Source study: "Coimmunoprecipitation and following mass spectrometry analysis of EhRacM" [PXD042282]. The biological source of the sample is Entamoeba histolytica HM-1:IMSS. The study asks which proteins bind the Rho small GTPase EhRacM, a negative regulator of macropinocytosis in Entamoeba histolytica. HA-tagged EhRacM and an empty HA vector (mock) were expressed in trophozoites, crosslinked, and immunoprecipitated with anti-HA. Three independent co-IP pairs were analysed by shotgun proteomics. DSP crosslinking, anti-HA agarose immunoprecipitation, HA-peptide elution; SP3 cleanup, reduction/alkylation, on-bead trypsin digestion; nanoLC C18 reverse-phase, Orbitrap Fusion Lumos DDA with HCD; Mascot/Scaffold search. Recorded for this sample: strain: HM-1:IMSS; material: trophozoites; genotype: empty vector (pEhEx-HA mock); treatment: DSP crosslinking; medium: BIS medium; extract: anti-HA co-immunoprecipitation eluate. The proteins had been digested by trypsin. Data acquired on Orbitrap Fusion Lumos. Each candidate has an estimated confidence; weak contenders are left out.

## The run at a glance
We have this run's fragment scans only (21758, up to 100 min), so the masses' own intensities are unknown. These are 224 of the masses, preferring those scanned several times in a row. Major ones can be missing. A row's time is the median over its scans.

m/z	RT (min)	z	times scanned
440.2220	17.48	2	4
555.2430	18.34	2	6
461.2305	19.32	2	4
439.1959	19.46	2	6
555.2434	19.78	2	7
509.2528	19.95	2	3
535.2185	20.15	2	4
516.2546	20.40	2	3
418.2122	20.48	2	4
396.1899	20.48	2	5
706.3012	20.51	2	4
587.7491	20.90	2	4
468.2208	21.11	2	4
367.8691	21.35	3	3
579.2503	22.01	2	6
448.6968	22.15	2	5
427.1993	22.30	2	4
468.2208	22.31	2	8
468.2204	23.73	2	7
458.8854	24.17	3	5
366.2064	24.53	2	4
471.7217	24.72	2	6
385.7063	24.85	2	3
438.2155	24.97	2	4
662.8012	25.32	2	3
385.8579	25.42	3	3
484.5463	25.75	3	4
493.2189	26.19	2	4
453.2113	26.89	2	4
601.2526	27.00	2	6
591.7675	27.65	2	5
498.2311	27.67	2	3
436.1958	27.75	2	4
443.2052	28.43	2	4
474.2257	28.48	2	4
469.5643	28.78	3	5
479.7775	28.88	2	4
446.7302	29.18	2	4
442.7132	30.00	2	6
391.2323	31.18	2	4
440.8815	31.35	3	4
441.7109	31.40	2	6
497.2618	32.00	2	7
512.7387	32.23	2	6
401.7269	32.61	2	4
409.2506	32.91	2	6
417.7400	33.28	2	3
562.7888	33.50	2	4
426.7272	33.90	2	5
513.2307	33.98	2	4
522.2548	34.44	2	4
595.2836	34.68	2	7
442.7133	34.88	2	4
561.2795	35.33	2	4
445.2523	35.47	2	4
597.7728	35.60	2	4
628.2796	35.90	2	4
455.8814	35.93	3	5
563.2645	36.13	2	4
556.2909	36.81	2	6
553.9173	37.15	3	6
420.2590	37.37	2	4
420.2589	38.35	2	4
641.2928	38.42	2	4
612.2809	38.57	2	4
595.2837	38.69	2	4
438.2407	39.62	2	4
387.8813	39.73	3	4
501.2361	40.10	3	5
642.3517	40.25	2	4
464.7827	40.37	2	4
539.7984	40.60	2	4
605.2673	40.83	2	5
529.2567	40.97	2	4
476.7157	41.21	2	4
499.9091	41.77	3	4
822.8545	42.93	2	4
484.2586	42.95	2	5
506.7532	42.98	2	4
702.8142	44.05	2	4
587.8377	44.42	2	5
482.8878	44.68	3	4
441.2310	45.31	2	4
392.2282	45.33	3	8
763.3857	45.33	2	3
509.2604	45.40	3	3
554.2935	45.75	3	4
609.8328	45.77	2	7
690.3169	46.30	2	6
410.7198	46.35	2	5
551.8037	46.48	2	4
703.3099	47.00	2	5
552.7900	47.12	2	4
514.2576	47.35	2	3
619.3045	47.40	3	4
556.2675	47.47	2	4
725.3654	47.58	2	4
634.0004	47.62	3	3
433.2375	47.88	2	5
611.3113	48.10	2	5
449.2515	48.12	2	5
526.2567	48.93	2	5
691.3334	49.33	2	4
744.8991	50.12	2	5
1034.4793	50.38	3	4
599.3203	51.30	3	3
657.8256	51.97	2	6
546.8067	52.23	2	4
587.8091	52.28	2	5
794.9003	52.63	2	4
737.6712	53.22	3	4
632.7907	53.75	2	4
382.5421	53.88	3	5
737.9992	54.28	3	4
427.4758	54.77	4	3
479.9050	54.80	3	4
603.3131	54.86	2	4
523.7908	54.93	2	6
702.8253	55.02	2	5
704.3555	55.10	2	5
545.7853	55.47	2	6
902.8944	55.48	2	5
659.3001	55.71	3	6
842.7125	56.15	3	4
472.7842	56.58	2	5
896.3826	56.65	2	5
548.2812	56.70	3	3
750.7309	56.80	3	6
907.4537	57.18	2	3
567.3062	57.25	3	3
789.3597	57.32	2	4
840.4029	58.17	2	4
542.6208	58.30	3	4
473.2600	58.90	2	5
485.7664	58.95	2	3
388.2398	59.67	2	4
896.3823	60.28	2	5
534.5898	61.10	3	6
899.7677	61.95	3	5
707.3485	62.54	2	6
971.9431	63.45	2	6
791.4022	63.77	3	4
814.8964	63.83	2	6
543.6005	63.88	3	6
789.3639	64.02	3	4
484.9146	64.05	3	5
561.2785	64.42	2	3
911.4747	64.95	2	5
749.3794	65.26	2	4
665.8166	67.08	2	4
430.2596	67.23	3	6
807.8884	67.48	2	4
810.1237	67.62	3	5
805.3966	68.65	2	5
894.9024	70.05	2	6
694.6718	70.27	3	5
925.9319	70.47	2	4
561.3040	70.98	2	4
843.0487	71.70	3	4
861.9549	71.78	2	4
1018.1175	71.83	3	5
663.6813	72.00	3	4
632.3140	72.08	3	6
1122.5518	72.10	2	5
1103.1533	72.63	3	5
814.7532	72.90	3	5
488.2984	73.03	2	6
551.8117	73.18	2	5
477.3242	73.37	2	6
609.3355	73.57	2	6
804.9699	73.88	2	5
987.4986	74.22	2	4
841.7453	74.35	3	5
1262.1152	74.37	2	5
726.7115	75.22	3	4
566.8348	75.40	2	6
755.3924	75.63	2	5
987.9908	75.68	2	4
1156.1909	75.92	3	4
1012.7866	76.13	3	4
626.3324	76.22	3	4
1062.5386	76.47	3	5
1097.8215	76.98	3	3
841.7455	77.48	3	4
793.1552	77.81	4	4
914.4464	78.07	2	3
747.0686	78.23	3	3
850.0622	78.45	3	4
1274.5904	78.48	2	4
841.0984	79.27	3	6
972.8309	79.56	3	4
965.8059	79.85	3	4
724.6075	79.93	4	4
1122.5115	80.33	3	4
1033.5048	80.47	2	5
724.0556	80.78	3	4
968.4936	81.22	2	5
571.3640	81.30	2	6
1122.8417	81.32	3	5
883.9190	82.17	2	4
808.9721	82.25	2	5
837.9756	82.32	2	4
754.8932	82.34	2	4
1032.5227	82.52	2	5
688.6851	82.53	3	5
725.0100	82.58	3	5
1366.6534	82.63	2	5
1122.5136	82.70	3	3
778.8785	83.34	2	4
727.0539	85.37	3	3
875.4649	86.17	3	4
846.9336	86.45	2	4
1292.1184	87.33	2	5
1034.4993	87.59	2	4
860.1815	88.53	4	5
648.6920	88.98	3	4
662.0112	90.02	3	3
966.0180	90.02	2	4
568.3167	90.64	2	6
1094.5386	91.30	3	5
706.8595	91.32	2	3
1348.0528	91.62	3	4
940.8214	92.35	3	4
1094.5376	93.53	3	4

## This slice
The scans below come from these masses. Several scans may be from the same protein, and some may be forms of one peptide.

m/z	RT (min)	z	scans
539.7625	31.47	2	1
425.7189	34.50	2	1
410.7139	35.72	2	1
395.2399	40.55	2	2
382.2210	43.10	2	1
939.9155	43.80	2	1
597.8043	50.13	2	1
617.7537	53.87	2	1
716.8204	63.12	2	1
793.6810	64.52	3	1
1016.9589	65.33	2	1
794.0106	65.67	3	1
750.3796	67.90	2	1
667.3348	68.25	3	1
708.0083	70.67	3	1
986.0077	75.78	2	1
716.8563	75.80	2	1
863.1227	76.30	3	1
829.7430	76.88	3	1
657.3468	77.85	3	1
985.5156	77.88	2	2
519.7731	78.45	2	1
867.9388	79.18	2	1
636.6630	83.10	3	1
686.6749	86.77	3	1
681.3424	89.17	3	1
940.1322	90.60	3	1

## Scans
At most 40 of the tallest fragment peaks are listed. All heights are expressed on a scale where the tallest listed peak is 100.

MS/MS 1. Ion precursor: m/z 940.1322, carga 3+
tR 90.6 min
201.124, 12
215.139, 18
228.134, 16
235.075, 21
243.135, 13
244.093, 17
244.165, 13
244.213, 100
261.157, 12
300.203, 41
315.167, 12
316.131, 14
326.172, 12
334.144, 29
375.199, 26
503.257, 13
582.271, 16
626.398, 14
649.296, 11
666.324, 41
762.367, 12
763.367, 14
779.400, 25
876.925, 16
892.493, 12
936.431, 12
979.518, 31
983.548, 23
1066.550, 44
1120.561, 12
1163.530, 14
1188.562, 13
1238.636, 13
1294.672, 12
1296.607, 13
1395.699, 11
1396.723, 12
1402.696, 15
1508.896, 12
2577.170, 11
Ion assignments: y9 (1066.550); y5 (666.324); y8 (979.518); b3 (334.144); y3 (375.199); y6 (779.400); b2 (235.075); int. LT (215.139); b15^2+ (876.925); b10^2+ (582.271); b3-H2O (316.131); b10 (1163.530); y4 (503.257); int. VSQ (315.167); y2 (261.157); int. LS (201.124); y11 (1294.672); y7 (892.493); y6-NH3 (762.367); y12 (1395.699); y5-NH3 (649.296)
Leading candidate: M[Oxidation]SVSQEVEKEFLTDLSSLLYQNNK (almost certain, 99%)

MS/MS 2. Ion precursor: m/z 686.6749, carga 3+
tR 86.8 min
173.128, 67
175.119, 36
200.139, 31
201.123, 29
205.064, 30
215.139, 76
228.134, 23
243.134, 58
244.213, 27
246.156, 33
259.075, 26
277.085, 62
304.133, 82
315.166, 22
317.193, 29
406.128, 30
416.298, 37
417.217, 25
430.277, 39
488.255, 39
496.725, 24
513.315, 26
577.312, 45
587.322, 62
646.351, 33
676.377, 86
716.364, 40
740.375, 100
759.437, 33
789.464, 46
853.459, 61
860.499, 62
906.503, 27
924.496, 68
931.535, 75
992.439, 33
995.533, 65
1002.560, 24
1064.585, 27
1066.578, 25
Ion assignments: y6 (740.375); y6-CH4SO (676.377); y9-CH4SO (931.535); y8 (924.496); y9 (995.533); y8-CH4SO (860.499); y7 (853.459); y7-CH4SO (789.464); y5 (577.312); y4 (430.277); y1 (175.119); y2 (246.156); b9 (992.439); y3 (317.193); y5-CH4SO (513.315); y10 (1066.578)
Leading candidate: MGVLAVEM[Dioxidation]EAAALYM[Oxidation]IAAR (about even, 55%) / M[Dioxidation]GVLAVEMEAAALYM[Oxidation]IAAR (less likely, 25%)

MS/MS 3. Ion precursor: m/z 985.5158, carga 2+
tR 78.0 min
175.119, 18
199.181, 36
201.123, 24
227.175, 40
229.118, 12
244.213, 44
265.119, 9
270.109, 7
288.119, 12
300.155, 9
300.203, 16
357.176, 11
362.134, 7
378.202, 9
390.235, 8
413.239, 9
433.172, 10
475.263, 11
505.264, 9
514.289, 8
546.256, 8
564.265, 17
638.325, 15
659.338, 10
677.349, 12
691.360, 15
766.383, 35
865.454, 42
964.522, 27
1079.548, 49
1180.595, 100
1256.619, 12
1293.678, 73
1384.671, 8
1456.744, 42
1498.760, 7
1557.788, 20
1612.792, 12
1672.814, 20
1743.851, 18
Ion assignments: y10 (1180.595); y11 (1293.678); y9 (1079.548); y7 (865.454); y12 (1456.744); b2 (227.175); a2 (199.181); y6 (766.383); y8 (964.522); y13 (1557.788); y14 (1672.814); y1 (175.119); y15 (1743.851); y5 (638.325); b6 (677.349); int. ADT (288.119); y4 (475.263); b6-H2O (659.338); int. TY (265.119); int. TYL (378.202); b4 (413.239); int. LAD (300.155); b5 (514.289); int. ADT-H2O (270.109)
Leading candidate: LLADTYLTDVVQYNSVR (almost certain, 99%)

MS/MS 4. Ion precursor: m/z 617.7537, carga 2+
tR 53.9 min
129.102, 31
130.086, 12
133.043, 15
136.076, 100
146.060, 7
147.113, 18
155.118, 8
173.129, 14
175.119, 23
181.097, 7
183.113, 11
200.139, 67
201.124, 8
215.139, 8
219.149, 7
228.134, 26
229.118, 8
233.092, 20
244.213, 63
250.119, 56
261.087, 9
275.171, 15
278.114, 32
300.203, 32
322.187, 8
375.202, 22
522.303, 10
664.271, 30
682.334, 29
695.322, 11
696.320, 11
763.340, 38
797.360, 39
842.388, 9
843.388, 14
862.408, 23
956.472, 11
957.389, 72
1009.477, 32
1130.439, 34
Ion assignments: Y immonium (136.076); y7 (957.389); a2 (250.119); y6 (797.360); b2 (278.114); y5 (682.334); y1 (175.119); C(cam) immonium (133.043); y4 (522.303); b2-NH3 (261.087); y2 (322.187)
Leading candidate: NYC[Carbamidomethyl]DC[Carbamidomethyl]SLFR (almost certain, 99%)

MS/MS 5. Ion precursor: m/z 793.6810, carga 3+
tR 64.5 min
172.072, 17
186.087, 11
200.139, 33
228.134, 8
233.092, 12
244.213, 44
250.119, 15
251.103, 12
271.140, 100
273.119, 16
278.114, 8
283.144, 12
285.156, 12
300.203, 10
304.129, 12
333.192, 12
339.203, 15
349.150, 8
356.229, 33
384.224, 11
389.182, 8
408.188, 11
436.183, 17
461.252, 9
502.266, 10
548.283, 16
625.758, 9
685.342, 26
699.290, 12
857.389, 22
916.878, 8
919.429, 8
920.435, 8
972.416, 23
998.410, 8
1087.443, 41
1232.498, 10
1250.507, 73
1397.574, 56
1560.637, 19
Ion assignments: b3 (271.140); y11 (1250.507); y12 (1397.574); y10 (1087.443); a4 (356.229); int. NI-CO (200.139); y6 (685.342); y9 (972.416); y8 (857.389); y13 (1560.637); int. YSAN (436.183); int. GN (172.072); int. SAN (273.119); y5 (548.283); int. NY-CO (250.119); int. GNI (285.156); y2 (333.192); int. YS (251.103); y12^2+ (699.290); int. YS-H2O (233.092); int. AN (186.087); b4 (384.224); y11-H2O (1232.498); y11^2+ (625.758); y4 (461.252); int. NI (228.134); int. NY (278.114); y17^2+ (998.410); y16^2+ (916.878); int. ANY (349.150)
Leading candidate: VGNIYSANYFYDDGDHSGAWK (almost certain, 99%)

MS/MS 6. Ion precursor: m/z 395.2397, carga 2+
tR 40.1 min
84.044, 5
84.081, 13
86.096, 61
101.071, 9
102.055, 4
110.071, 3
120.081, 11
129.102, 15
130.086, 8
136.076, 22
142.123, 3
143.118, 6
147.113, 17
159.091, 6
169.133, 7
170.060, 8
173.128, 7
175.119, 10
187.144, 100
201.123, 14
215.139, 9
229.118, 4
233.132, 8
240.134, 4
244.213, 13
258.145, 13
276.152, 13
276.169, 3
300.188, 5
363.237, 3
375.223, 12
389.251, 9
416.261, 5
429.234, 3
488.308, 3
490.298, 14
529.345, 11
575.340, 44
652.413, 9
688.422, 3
Ion assignments: a2 (187.144); L/I immonium (86.096); y5 (575.340); y1 (147.113); y1-H2O (129.102); int. IS (201.123); y2-H2O (258.145); K-NH3 immonium (84.081); y2 (276.152); y3 (375.223); b2 (215.139); y1-NH3 (130.086); int. IS-CO (173.128); E-H2O immonium (84.044); E immonium (102.055); int. VE (229.118); y6 (688.422); int. SLVE (429.234); y4 (488.308)
Leading candidate: TISLVEK (almost certain, 99%)

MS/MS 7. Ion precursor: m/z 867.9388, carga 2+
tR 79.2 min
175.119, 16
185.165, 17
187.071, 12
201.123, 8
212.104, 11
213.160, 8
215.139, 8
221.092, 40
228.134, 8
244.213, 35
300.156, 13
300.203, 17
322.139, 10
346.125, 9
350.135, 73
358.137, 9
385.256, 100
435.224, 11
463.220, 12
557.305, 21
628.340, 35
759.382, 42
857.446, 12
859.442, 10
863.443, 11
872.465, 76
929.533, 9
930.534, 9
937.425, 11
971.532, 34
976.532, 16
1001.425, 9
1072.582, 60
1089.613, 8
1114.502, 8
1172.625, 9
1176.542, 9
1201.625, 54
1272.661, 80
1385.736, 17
Ion assignments: y3 (385.256); y12 (1272.661); y8 (872.465); b3 (350.135); y10 (1072.582); y11 (1201.625); y7 (759.382); b2 (221.092); y6 (628.340); y9 (971.532); y5 (557.305); y13 (1385.736); int. VL-CO (185.165); y1 (175.119); int. GEI (300.156); b4 (463.220); int. GE (187.071); a4 (435.224); a3 (322.139); int. TV (201.123); int. VL (213.160)
Leading candidate: YGEIAETVLMAGDPLR (almost certain, 99%)
Apparently also in the isolation window: GVASEAMILAATSLDGTK, charge 2, m/z 867.95; its peaks: b3 (228.134); y9 (863.443); y10 (976.532); y11 (1089.613)

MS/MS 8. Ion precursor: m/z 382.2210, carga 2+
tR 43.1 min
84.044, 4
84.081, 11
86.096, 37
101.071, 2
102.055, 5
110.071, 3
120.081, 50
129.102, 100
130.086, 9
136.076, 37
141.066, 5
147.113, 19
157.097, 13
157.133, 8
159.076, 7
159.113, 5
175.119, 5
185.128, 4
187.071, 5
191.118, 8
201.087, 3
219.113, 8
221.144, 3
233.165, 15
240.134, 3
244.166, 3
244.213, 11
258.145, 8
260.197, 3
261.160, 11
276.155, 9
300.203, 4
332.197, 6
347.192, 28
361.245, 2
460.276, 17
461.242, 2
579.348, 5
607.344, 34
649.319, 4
Ion assignments: a2 (129.102); F immonium (120.081); L/I immonium (86.096); y5 (607.344); y3 (347.192); y1 (147.113); y4 (460.276); int. FL-CO (233.165); b2 (157.097); K-NH3 immonium (84.081); int. FL (261.160); y2 (276.155); y1-NH3 (130.086); y2-H2O (258.145); int. LA-CO (157.133); int. FLA (332.197); E immonium (102.055); E-H2O immonium (84.044); int. LA (185.128); int. AE (201.087); int. FLAE (461.242)
Leading candidate: GVFLAEK (almost certain, 99%)

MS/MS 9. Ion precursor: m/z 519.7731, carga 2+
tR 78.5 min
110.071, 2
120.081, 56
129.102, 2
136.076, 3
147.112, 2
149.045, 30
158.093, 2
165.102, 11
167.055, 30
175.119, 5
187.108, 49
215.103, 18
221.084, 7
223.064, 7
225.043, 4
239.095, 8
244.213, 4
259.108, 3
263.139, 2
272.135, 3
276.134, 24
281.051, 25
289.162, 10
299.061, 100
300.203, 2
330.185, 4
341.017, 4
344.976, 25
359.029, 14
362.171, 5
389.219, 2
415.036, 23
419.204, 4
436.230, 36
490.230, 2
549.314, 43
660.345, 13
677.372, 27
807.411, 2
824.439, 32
Ion assignments: F immonium (120.081); a2 (187.108); y5 (549.314); y4 (436.230); y7 (824.439); y6 (677.372); int. FQ (276.134); b2 (215.103); y6-NH3 (660.345); y3 (289.162); y1 (175.119); b3 (362.171); y4-NH3 (419.204); y3-NH3 (272.135); y1-NH3 (158.093); int. FQI (389.219); b4 (490.230); b7 (807.411)
Leading candidate: DVFQIFGGR (almost certain, 99%)

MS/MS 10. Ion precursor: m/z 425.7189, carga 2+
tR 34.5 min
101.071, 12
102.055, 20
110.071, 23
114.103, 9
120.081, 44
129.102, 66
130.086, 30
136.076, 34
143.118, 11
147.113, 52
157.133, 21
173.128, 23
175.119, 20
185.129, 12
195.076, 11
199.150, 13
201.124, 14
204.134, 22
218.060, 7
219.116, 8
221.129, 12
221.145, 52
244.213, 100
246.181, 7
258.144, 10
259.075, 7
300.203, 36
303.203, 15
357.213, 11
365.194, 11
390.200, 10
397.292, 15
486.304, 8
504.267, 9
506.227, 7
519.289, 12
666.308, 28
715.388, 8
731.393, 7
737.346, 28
Ion assignments: y1-H2O (129.102); y1 (147.113); F immonium (120.081); y1-NH3 (130.086); y6 (737.346); y5 (666.308); a2 (157.133); E immonium (102.055); b2 (185.129); y3 (390.200); y2-H2O (258.144)
Leading candidate: LAFENEK (more likely than not, 80%) / IAFENEK (less likely, 15%)

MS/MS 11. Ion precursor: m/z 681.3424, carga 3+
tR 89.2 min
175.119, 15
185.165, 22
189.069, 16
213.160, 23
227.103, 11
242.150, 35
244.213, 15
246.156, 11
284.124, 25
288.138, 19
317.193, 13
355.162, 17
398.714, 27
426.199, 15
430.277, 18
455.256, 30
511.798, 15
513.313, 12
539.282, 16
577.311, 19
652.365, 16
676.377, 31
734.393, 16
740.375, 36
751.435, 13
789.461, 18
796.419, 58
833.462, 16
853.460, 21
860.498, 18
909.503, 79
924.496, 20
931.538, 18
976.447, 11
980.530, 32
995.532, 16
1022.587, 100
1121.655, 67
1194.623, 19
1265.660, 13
Ion assignments: y6 (740.375); y6-CH4SO (676.377); y7 (853.460); y8 (924.496); y5 (577.311); b3 (288.138); y9-CH4SO (931.538); y7-CH4SO (789.461); y8-CH4SO (860.498); y4 (430.277); b2 (189.069); y9 (995.532); y1 (175.119); y3 (317.193); y5-CH4SO (513.313); b9 (976.447); y2 (246.156)
Leading candidate: MGVLAVEM[Oxidation]EAAALYM[Oxidation]IAAR (almost certain, 99%)

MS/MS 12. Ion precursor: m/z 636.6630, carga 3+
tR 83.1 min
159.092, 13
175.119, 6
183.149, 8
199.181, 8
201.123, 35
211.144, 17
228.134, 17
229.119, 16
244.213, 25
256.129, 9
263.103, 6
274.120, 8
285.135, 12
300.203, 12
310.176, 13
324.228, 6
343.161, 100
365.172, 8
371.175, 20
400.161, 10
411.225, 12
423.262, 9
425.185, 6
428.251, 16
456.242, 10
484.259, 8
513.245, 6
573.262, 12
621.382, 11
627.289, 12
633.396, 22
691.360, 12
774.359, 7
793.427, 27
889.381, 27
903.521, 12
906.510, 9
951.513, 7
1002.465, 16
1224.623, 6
Ion assignments: int. DLN (343.161); y6 (793.427); b7 (889.381); y5 (633.396); int. IC[Carbamidomethyl]P (371.175); b8 (1002.465); y2 (310.176); b5 (627.289); b2 (285.135); b3 (400.161); y3 (423.262); y7 (906.510); int. LIC[Carbamidomethyl]P (484.259); b6 (774.359); int. PLI (324.228); b4 (513.245)
Leading candidate: FHDLNFDLIC[Carbamidomethyl]PLIYK (almost certain, 99%)

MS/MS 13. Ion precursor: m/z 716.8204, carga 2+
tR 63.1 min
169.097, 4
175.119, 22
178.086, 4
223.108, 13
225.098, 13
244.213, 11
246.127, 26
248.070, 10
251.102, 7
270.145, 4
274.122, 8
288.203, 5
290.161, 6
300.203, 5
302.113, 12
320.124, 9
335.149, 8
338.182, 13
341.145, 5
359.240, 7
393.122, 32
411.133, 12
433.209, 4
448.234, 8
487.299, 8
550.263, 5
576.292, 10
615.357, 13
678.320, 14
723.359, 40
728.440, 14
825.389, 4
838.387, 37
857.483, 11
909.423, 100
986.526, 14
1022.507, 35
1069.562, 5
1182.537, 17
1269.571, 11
Ion assignments: y7 (909.423); y5 (723.359); y6 (838.387); y8 (1022.507); b3-H2O (393.122); int. C[Carbamidomethyl]I-CO (246.127); y1 (175.119); y9 (1182.537); a2 (223.108); b3 (411.133); y10 (1269.571); y4 (576.292); int. SC[Carbamidomethyl] (248.070); int. C[Carbamidomethyl]I (274.122); y2 (335.149); y3 (448.234); b2 (251.102)
Leading candidate: YSC[Carbamidomethyl]IADFQLC[Carbamidomethyl]R (almost certain, 99%)
Apparently also in the isolation window: HSIPDQFSTM[Oxidation]EELQQALR, charge 3, m/z 716.01; its peaks: b2 (225.098); y2 (288.203); b3 (338.182); y3 (359.240); y4 (487.299); b5 (550.263); y5 (615.357); b6 (678.320); y6 (728.440); b7 (825.389); y7 (857.483); y8 (986.526)

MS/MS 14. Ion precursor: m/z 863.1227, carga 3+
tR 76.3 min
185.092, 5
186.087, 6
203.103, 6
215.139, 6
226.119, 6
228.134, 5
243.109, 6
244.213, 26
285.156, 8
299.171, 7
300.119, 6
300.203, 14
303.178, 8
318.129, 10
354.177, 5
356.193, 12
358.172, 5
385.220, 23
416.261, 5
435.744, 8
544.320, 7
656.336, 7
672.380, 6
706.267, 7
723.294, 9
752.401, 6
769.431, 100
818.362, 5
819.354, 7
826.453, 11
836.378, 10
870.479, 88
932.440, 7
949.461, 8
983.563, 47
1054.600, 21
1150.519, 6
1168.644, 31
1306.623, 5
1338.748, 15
Ion assignments: y6 (769.431); y7 (870.479); y8 (983.563); y10 (1168.644); y6^2+ (385.220); y9 (1054.600); y12 (1338.748); int. NQL (356.193); b7 (836.378); b3 (318.129); b6 (723.294); y7^2+ (435.744); y2 (303.178); b8 (949.461); int. GIN (285.156); b7-NH3 (819.354); y4 (544.320); b6-NH3 (706.267); b8-NH3 (932.440); int. INA (299.171); int. NQ (243.109); int. NA (186.087); y6-NH3 (752.401); b2 (203.103); int. PQ (226.119); int. IT (215.139); b3-H2O (300.119); y5 (672.380); int. PQQ (354.177); int. IN (228.134); b2-H2O (185.092); b7-H2O (818.362); b12 (1306.623); int. NSVG (358.172); y3 (416.261)
Leading candidate: TTDYNQLINSVGINAITPQQIQR (almost certain, 99%)

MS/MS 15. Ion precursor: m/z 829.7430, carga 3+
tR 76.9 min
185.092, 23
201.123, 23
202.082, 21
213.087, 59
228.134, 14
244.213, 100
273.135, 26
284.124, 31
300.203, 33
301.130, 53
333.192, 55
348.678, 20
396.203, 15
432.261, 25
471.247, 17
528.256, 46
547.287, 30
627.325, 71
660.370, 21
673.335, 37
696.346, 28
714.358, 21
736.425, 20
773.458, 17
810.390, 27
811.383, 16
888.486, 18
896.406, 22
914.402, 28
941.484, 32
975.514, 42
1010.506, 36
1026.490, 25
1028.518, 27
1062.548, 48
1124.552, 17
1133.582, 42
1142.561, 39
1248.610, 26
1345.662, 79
Ion assignments: y12 (1345.662); b5 (627.325); int. PD (213.087); y2 (333.192); b2 (301.130); y9 (1062.548); b4 (528.256); y10 (1133.582); y8 (975.514); b10 (1142.561); y12^2+ (673.335); b9-H2O (1010.506); b8 (941.484); int. PDA (284.124); y4 (547.287); b6-H2O (696.346); b9 (1028.518); b7-H2O (810.390); a2 (273.135); y11 (1248.610); y3 (432.261); int. PD-CO (185.092); int. LS (201.123); int. SN (202.082); b6 (714.358); y5 (660.370); b6-H2O^2+ (348.678); y7 (888.486); b8^2+ (471.247); b10-H2O (1124.552); y6 (773.458); b3-H2O (396.203); int. LN (228.134)
Leading candidate: HYLNVSNLSNPDASSDLLDVWK (almost certain, 99%)

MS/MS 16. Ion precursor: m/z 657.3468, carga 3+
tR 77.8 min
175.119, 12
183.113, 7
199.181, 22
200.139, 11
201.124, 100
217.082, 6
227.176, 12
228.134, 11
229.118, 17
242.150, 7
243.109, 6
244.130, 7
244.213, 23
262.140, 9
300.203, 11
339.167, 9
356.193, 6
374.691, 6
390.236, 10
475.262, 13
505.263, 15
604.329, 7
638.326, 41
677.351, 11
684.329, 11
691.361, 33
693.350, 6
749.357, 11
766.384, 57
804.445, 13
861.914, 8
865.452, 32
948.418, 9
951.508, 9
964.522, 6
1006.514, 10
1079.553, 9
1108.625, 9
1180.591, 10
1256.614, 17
Same neutral mass as scan 3, at another charge and at about the same time. Recurring here: that scan's y1, y4, y5, y6, y7, y8, y9 and y10.
Ion assignments: y6 (766.384); y5 (638.326); y7 (865.452); a2 (199.181); y4 (475.262); y1 (175.119); b2 (227.176); y6-NH3 (749.357); b6 (677.351); y10 (1180.591); b9 (1006.514); y9 (1079.553); y8 (964.522); y6-H2O^2+ (374.691)
Leading candidate: LLADTYLTDVVQYNSVR (almost certain, 99%)

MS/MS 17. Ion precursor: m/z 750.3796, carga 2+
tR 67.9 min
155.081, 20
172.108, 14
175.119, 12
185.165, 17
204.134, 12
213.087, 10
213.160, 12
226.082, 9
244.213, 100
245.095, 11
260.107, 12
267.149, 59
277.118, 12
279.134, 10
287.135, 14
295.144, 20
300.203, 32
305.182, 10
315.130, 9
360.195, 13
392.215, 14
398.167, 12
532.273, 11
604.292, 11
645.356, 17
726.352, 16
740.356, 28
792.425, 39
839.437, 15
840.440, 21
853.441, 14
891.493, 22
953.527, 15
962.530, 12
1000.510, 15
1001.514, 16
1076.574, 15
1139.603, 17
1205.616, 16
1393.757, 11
Ion assignments: a2 (267.149); y6 (792.425); y7 (891.493); b2 (295.144); y5 (645.356); y10 (1205.616); y9 (1076.574); y8 (962.530); y4 (532.273)
Leading candidate: FFENAVFLQEQK (almost certain, 99%)
Apparently also in the isolation window: QADFEAKPM[Oxidation]VLFLGQYSTGK, charge 3, m/z 749.38; its peaks: y2 (204.134); y3 (305.182); b3 (315.130); y4 (392.215); y7 (740.356); y8 (853.441); y9 (1000.510)

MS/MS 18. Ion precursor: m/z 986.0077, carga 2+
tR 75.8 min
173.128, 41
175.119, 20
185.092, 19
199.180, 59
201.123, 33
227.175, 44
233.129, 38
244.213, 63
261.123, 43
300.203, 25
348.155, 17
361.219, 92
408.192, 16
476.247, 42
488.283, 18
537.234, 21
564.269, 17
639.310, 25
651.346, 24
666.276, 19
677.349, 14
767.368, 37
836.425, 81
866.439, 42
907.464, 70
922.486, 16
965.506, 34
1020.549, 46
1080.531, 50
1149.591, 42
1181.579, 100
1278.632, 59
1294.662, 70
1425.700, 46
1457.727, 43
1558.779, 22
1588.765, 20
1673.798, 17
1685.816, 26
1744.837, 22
Compared with scan 16, the neutral mass is about 0.98 Da heavier. The peaks in common include that scan's b2, b6 and y1. Moved by the same mass: that scan's y4 to 476.247, y5 to 639.310, y6 to 767.368, y7 to 866.439, y8 to 965.506.
Ion assignments: y10 (1181.579); y3 (361.219); y11 (1294.662); a2 (199.180); y9 (1080.531); b2 (227.175); y12 (1457.727); y4 (476.247); y7 (866.439); y6 (767.368); y8 (965.506); y5 (639.310); y15 (1744.837); y13 (1558.779); y1 (175.119); y14 (1673.798); b6 (677.349)
Leading candidate: LLADTYLTDVVQYN[Deamidated]SVR (almost certain, 99%)

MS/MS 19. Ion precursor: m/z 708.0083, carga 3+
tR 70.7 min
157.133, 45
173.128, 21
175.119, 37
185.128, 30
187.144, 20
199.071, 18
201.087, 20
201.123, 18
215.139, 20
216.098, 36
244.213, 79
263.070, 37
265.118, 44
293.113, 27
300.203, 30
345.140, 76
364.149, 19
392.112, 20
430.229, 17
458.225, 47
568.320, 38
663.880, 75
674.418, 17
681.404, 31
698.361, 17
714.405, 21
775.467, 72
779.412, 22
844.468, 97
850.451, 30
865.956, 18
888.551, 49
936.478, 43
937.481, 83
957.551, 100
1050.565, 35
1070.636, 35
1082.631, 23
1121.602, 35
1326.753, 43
Ion assignments: y12^2+ (663.880); y7 (775.467); y8 (888.551); y12 (1326.753); b2 (263.070); y1 (175.119); y10 (1082.631); y13^2+ (714.405); b3 (392.112); b2-CH4SO (199.071); y16^2+ (865.956); y6 (674.418)
Leading candidate: M[Oxidation]DEDSTTPFGHITSISVLR (almost certain, 99%)

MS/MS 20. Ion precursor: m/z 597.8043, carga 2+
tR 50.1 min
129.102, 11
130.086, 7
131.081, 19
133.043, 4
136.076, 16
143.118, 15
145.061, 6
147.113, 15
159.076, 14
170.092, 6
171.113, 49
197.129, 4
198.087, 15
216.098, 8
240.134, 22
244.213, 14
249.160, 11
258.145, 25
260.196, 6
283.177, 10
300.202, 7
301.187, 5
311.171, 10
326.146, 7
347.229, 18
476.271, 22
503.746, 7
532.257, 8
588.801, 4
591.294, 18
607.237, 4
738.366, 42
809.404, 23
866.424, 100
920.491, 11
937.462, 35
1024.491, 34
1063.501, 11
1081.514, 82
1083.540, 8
Ion assignments: y8 (866.424); y11 (1081.514); b2 (171.113); y6 (738.366); y9 (937.462); y10 (1024.491); b3 (258.145); y7 (809.404); b3-H2O (240.134); y4 (476.271); int. SA-CO (131.081); y3 (347.229); y5 (591.294); y1 (147.113); a2 (143.118); int. GSA-H2O (198.087); int. SA (159.076); y11-H2O (1063.501); y1-H2O (129.102); b4-H2O (311.171); int. GSA (216.098); y11-H2O^2+ (532.257); y10-H2O^2+ (503.746); y1-NH3 (130.086); int. GS (145.061); y2 (260.196); precursor-H2O^2+ (588.801)
Leading candidate: IGSAGAFDESLK (almost certain, 99%)

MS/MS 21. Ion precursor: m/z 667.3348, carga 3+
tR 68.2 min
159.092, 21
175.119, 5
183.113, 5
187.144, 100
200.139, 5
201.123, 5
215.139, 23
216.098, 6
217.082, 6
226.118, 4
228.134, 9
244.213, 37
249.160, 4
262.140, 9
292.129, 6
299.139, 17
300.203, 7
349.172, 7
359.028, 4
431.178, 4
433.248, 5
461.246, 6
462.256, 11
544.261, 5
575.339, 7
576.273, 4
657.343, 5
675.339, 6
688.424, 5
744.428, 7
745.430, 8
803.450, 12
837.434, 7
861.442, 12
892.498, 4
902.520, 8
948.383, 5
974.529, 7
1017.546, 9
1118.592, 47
Ion assignments: a2 (299.139); y8 (861.442); y9 (974.529); y15^2+ (837.434); y4 (461.246); y6 (675.339); y1 (175.119); y5 (576.273)
Leading candidate: YYSQLFSHLSVVDSAQR (highly likely, 90%)

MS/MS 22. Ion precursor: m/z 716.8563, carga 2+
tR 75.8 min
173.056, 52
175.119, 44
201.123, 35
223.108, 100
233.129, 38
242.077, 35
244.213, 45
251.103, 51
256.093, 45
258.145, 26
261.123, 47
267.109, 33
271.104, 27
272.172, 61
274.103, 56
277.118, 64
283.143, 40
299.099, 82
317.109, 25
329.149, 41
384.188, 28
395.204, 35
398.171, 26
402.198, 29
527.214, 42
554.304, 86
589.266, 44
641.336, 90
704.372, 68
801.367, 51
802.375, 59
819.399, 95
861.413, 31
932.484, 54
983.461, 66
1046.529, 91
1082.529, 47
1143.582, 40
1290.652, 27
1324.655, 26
Ion assignments: y6 (819.399); y8 (1046.529); y5 (704.372); y6-NH3 (802.375); b3 (274.103); y7 (932.484); b3-H2O (256.093); y1 (175.119)
Leading candidate: ASDLNLDWLTER (almost certain, 99%)

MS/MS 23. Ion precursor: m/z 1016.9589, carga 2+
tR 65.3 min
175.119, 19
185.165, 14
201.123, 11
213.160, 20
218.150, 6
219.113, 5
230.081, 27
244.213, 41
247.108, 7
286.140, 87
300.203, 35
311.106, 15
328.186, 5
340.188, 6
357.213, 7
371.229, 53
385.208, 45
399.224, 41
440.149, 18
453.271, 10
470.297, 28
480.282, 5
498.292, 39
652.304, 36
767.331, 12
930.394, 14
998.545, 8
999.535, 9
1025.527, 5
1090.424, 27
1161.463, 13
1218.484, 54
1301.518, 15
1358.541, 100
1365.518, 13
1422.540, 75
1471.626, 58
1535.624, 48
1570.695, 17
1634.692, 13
Ion assignments: y12-CH4SO (1358.541); b3 (286.140); y12 (1422.540); y13-CH4SO (1471.626); y10 (1218.484); a4 (371.229); y13 (1535.624); int. GDIV (385.208); b4 (399.224); b5 (498.292); y5 (652.304); a5 (470.297); y8 (1090.424); int. IV (213.160); y1 (175.119); y14-CH4SO (1570.695); y11-CH4SO (1301.518); int. IV-CO (185.165); y7 (930.394); y11 (1365.518); y9 (1161.463); y14 (1634.692); y6 (767.331); b5-H2O (480.282); int. DIV (328.186)
Leading candidate: LGDIVIGM[Oxidation]GAC[Carbamidomethyl]YDSNFER (almost certain, 99%)

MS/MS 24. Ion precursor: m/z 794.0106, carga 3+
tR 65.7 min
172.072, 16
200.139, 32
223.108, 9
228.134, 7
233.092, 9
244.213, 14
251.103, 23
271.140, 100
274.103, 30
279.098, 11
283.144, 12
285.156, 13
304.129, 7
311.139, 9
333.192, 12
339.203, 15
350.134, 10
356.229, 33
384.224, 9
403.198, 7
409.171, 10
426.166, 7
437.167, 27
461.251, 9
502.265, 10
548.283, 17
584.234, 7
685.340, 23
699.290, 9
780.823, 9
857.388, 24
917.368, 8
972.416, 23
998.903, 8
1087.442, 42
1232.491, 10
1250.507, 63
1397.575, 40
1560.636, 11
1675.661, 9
Compared with scan 5, the neutral mass is about 0.99 Da heavier. The peaks in common include scan 5's y6, y8, y9, y10, y11, y12, y12^2+ and y13. Shifted by that mass, divided by the ion's charge: scan 5's y16^2+ to 917.368, y17^2+ to 998.903.
Ion assignments: b3 (271.140); y11 (1250.507); y10 (1087.442); y12 (1397.575); a4 (356.229); int. NI-CO (200.139); int. SAN[Deamidated] (274.103); int. YSAN[Deamidated] (437.167); y8 (857.388); y6 (685.340); y9 (972.416); int. YS (251.103); y5 (548.283); int. GN (172.072); int. GNI (285.156); int. YF-CO (283.144); y2 (333.192); y13 (1560.636); int. N[Deamidated]Y (279.098); int. AN[Deamidated]Y (350.134); y11-H2O (1232.491); y12^2+ (699.290); int. YS-H2O (233.092); y14 (1675.661); y4 (461.251); b4 (384.224); y13^2+ (780.823); int. YF (311.139); int. YS-CO (223.108); y16^2+ (917.368); y17^2+ (998.903); int. NI (228.134); int. N[Deamidated]YF (426.166)
Leading candidate: VGNIYSAN[Deamidated]YFYDDGDHSGAWK (highly likely, 95%)

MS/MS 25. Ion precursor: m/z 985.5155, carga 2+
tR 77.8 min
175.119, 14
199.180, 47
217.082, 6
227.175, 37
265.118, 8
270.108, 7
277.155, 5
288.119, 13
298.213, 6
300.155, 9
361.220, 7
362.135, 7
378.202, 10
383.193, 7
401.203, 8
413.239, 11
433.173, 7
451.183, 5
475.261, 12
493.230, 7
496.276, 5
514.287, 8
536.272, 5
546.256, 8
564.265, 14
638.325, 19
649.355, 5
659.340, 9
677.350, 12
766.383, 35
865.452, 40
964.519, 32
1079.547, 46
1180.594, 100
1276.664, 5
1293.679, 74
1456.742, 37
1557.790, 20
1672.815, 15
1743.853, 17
The same precursor as scan 3 and at about the same time. Recurring here: that scan's y8, y9, y10, y11, y12, y13, y14 and y15.
Ion assignments: y10 (1180.594); y11 (1293.679); a2 (199.180); y9 (1079.547); y7 (865.452); b2 (227.175); y12 (1456.742); y6 (766.383); y8 (964.519); y13 (1557.790); y5 (638.325); y15 (1743.853); y14 (1672.815); y1 (175.119); int. ADT (288.119); y4 (475.261); b6 (677.350); b4 (413.239); int. TYL (378.202); int. LAD (300.155); b6-H2O (659.340); int. TY (265.118); int. LADT (401.203); b5 (514.287); y3 (361.220); int. ADT-H2O (270.108); int. DTYL (493.230); b3 (298.213); int. DT (217.082); b5-H2O (496.276); int. YL (277.155); int. ADTY (451.183); a6 (649.355)
Leading candidate: LLADTYLTDVVQYNSVR (almost certain, 99%)

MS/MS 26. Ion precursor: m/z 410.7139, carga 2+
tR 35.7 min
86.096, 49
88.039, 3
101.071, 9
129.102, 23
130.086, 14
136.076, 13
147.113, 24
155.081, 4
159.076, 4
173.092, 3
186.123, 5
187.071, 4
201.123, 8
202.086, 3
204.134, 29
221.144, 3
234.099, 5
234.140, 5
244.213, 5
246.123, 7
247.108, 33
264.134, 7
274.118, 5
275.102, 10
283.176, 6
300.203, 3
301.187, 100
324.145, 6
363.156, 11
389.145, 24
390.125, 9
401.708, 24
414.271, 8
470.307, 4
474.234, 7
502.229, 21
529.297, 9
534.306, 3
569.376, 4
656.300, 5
Ion assignments: y3 (301.187); L/I immonium (86.096); y2 (204.134); y1 (147.113); precursor-H2O^2+ (401.708); b3-H2O (389.145); y1-H2O (129.102); b4-H2O (502.229); y1-NH3 (130.086); Y immonium (136.076); b2-NH3 (275.102); y5 (529.297); a1 (101.071); b3-NH3 (390.125); y4 (414.271); a2 (264.134); y3-H2O (283.176); b2-H2O (274.118); y2-H2O (186.123); b6-H2O (656.300); int. PG (155.081); D immonium (88.039)
Leading candidate: QYDIPGK (almost certain, 99%)

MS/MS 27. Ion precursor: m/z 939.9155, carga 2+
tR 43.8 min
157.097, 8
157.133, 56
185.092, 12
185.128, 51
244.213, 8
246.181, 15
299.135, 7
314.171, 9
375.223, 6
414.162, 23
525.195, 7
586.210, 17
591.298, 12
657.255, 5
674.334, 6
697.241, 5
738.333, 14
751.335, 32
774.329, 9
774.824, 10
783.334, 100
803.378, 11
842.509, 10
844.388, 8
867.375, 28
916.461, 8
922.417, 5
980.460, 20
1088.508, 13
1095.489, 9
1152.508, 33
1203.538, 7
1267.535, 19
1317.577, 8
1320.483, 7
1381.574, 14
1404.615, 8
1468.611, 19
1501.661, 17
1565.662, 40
Ion assignments: y14^2+ (783.334); a2 (157.133); b2 (185.128); y14 (1565.662); y10 (1152.508); y14-CH4SO^2+ (751.335); y7 (867.375); int. PSND (414.162); y8 (980.460); y13 (1468.611); y11 (1267.535); y14-CH4SO (1501.661); int. PSNDGD (586.210); y2 (246.181); y12 (1381.574); y6 (738.333); y10-CH4SO (1088.508); int. PS (185.092); y5 (591.298); y7-CH4SO (803.378); y14-NH3^2+ (774.824); y9 (1095.489); y14-H2O^2+ (774.329); b3 (314.171); y13-CH4SO (1404.615); y8-CH4SO (916.461); int. PS-CO (157.097); y12-CH4SO (1317.577); int. PSN (299.135); y11-CH4SO (1203.538); y3 (375.223); y6-CH4SO (674.334)
Leading candidate: ALEPSNDGDIEM[Oxidation]SEEVK (almost certain, 99%)

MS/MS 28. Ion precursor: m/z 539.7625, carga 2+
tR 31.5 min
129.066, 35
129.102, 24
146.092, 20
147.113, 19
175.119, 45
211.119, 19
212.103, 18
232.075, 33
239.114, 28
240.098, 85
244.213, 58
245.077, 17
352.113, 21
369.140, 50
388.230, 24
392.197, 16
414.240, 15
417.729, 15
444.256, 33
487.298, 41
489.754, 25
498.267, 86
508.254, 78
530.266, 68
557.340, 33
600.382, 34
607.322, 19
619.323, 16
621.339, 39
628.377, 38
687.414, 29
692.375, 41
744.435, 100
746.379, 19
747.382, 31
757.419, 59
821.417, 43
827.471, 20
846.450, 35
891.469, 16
Ion assignments: y4 (530.266); b2 (129.066); y1-H2O (129.102); y1 (147.113)
Leading candidate: GAVGYTGYYK (highly likely, 90%)
Apparently also in the isolation window: TSM[Oxidation]GSIVVNR, charge 2, m/z 540.28; its peaks: y1 (175.119); y3 (388.230); y4 (487.298); y5 (600.382); y6 (687.414); y7 (744.435); y8 (891.469)

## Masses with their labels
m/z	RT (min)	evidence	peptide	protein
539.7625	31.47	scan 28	GAVGYTGYYK	Purine nucleoside phosphorylase, putative (C4LXG4)
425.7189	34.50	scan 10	LAFENEK (I or L uncertain)	Uncharacterized protein (C4MB81)
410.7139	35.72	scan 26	QYDIPGK	Purine nucleoside phosphorylase, putative (C4LXG4)
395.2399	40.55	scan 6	TISLVEK	Tryptophanyl-tRNA synthetase (C4LUB5)
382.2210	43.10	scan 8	GVFLAEK	Tryptophanyl-tRNA synthetase (C4LUB5)
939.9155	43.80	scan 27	ALEPSNDGDIEM[Oxidation]SEEVK	Transmembrane protein (C4LWL5)
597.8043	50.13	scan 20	IGSAGAFDESLK	Purine nucleoside phosphorylase, putative (C4LXG4)
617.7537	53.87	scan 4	NYC[Carbamidomethyl]DC[Carbamidomethyl]SLFR	Transmembrane protein (C4LWL5)
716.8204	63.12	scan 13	YSC[Carbamidomethyl]IADFQLC[Carbamidomethyl]R	Purine nucleoside phosphorylase, putative (C4LXG4)
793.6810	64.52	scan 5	VGNIYSANYFYDDGDHSGAWK	Purine nucleoside phosphorylase, putative (C4LXG4)
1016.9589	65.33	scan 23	LGDIVIGM[Oxidation]GAC[Carbamidomethyl]YDSNFER	Purine nucleoside phosphorylase, putative (C4LXG4)
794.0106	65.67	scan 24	VGNIYSAN[Deamidated]YFYDDGDHSGAWK	Purine nucleoside phosphorylase, putative (C4LXG4)
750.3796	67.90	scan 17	FFENAVFLQEQK	Uncharacterized protein (C4MB81)
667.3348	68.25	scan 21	YYSQLFSHLSVVDSAQR	Uncharacterized protein (C4MB81)
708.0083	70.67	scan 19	M[Oxidation]DEDSTTPFGHITSISVLR	Acetyltransferase, GNAT family (C4M0A1)
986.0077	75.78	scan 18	LLADTYLTDVVQYN[Deamidated]SVR	Purine nucleoside phosphorylase, putative (C4LXG4)
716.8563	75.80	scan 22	ASDLNLDWLTER	Uncharacterized protein (C4MB81)
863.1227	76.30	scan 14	TTDYNQLINSVGINAITPQQIQR	Tryptophanyl-tRNA synthetase (C4LUB5)
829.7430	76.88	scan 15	HYLNVSNLSNPDASSDLLDVWK	Acetyltransferase, GNAT family (C4M0A1)
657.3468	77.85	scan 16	LLADTYLTDVVQYNSVR	Purine nucleoside phosphorylase, putative (C4LXG4)
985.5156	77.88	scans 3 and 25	LLADTYLTDVVQYNSVR	Purine nucleoside phosphorylase, putative (C4LXG4)
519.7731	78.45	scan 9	DVFQIFGGR	Uncharacterized protein (C4MB81)
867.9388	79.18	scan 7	YGEIAETVLMAGDPLR	Purine nucleoside phosphorylase, putative (C4LXG4)
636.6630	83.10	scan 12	FHDLNFDLIC[Carbamidomethyl]PLIYK	Uncharacterized protein (C4MB81)
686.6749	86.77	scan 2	MGVLAVEM[Dioxidation]EAAALYM[Oxidation]IAAR (uncertain)	Purine nucleoside phosphorylase, putative (C4LXG4), if the peptide is right
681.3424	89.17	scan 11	MGVLAVEM[Oxidation]EAAALYM[Oxidation]IAAR	Purine nucleoside phosphorylase, putative (C4LXG4)
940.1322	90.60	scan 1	M[Oxidation]SVSQEVEKEFLTDLSSLLYQNNK	Uncharacterized protein (C4MB81)

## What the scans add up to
- Scans 1, 9, 10, 12, 17, 21 and 22: 7 peptides of Uncharacterized protein (EHI_028550, C4MB81). These scans cover residues 115-129, 191-202, 456-479, 627-635, 684-695, 887-893 and 1216-1232 of its 1279 residues.
- Scans 3, 5, 7, 11, 13, 16, 18, 20, 23, 24, 25, 26 and 28: 9 peptides of Purine nucleoside phosphorylase, putative (EHI_130960, C4LXG4). These scans cover residues 14-29, 32-58, 93-140, 155-175 and 177-195 of its 238 residues. Scan 2 may belong here too.
- Scans 4 and 27: 2 peptides of Transmembrane protein (EHI_069270, C4LWL5). These scans cover residues 5-21 and 469-477 of its 487 residues.
- Scans 6, 8 and 14: 3 peptides of Tryptophanyl-tRNA synthetase (EHI_110680, C4LUB5). These scans cover residues 19-41, 57-63 and 168-174 of its 381 residues.
- Scans 15 and 19: 2 peptides of Acetyltransferase, GNAT family (EHI_005070, C4M0A1). These scans cover residues 61-79 and 149-170 of its 177 residues.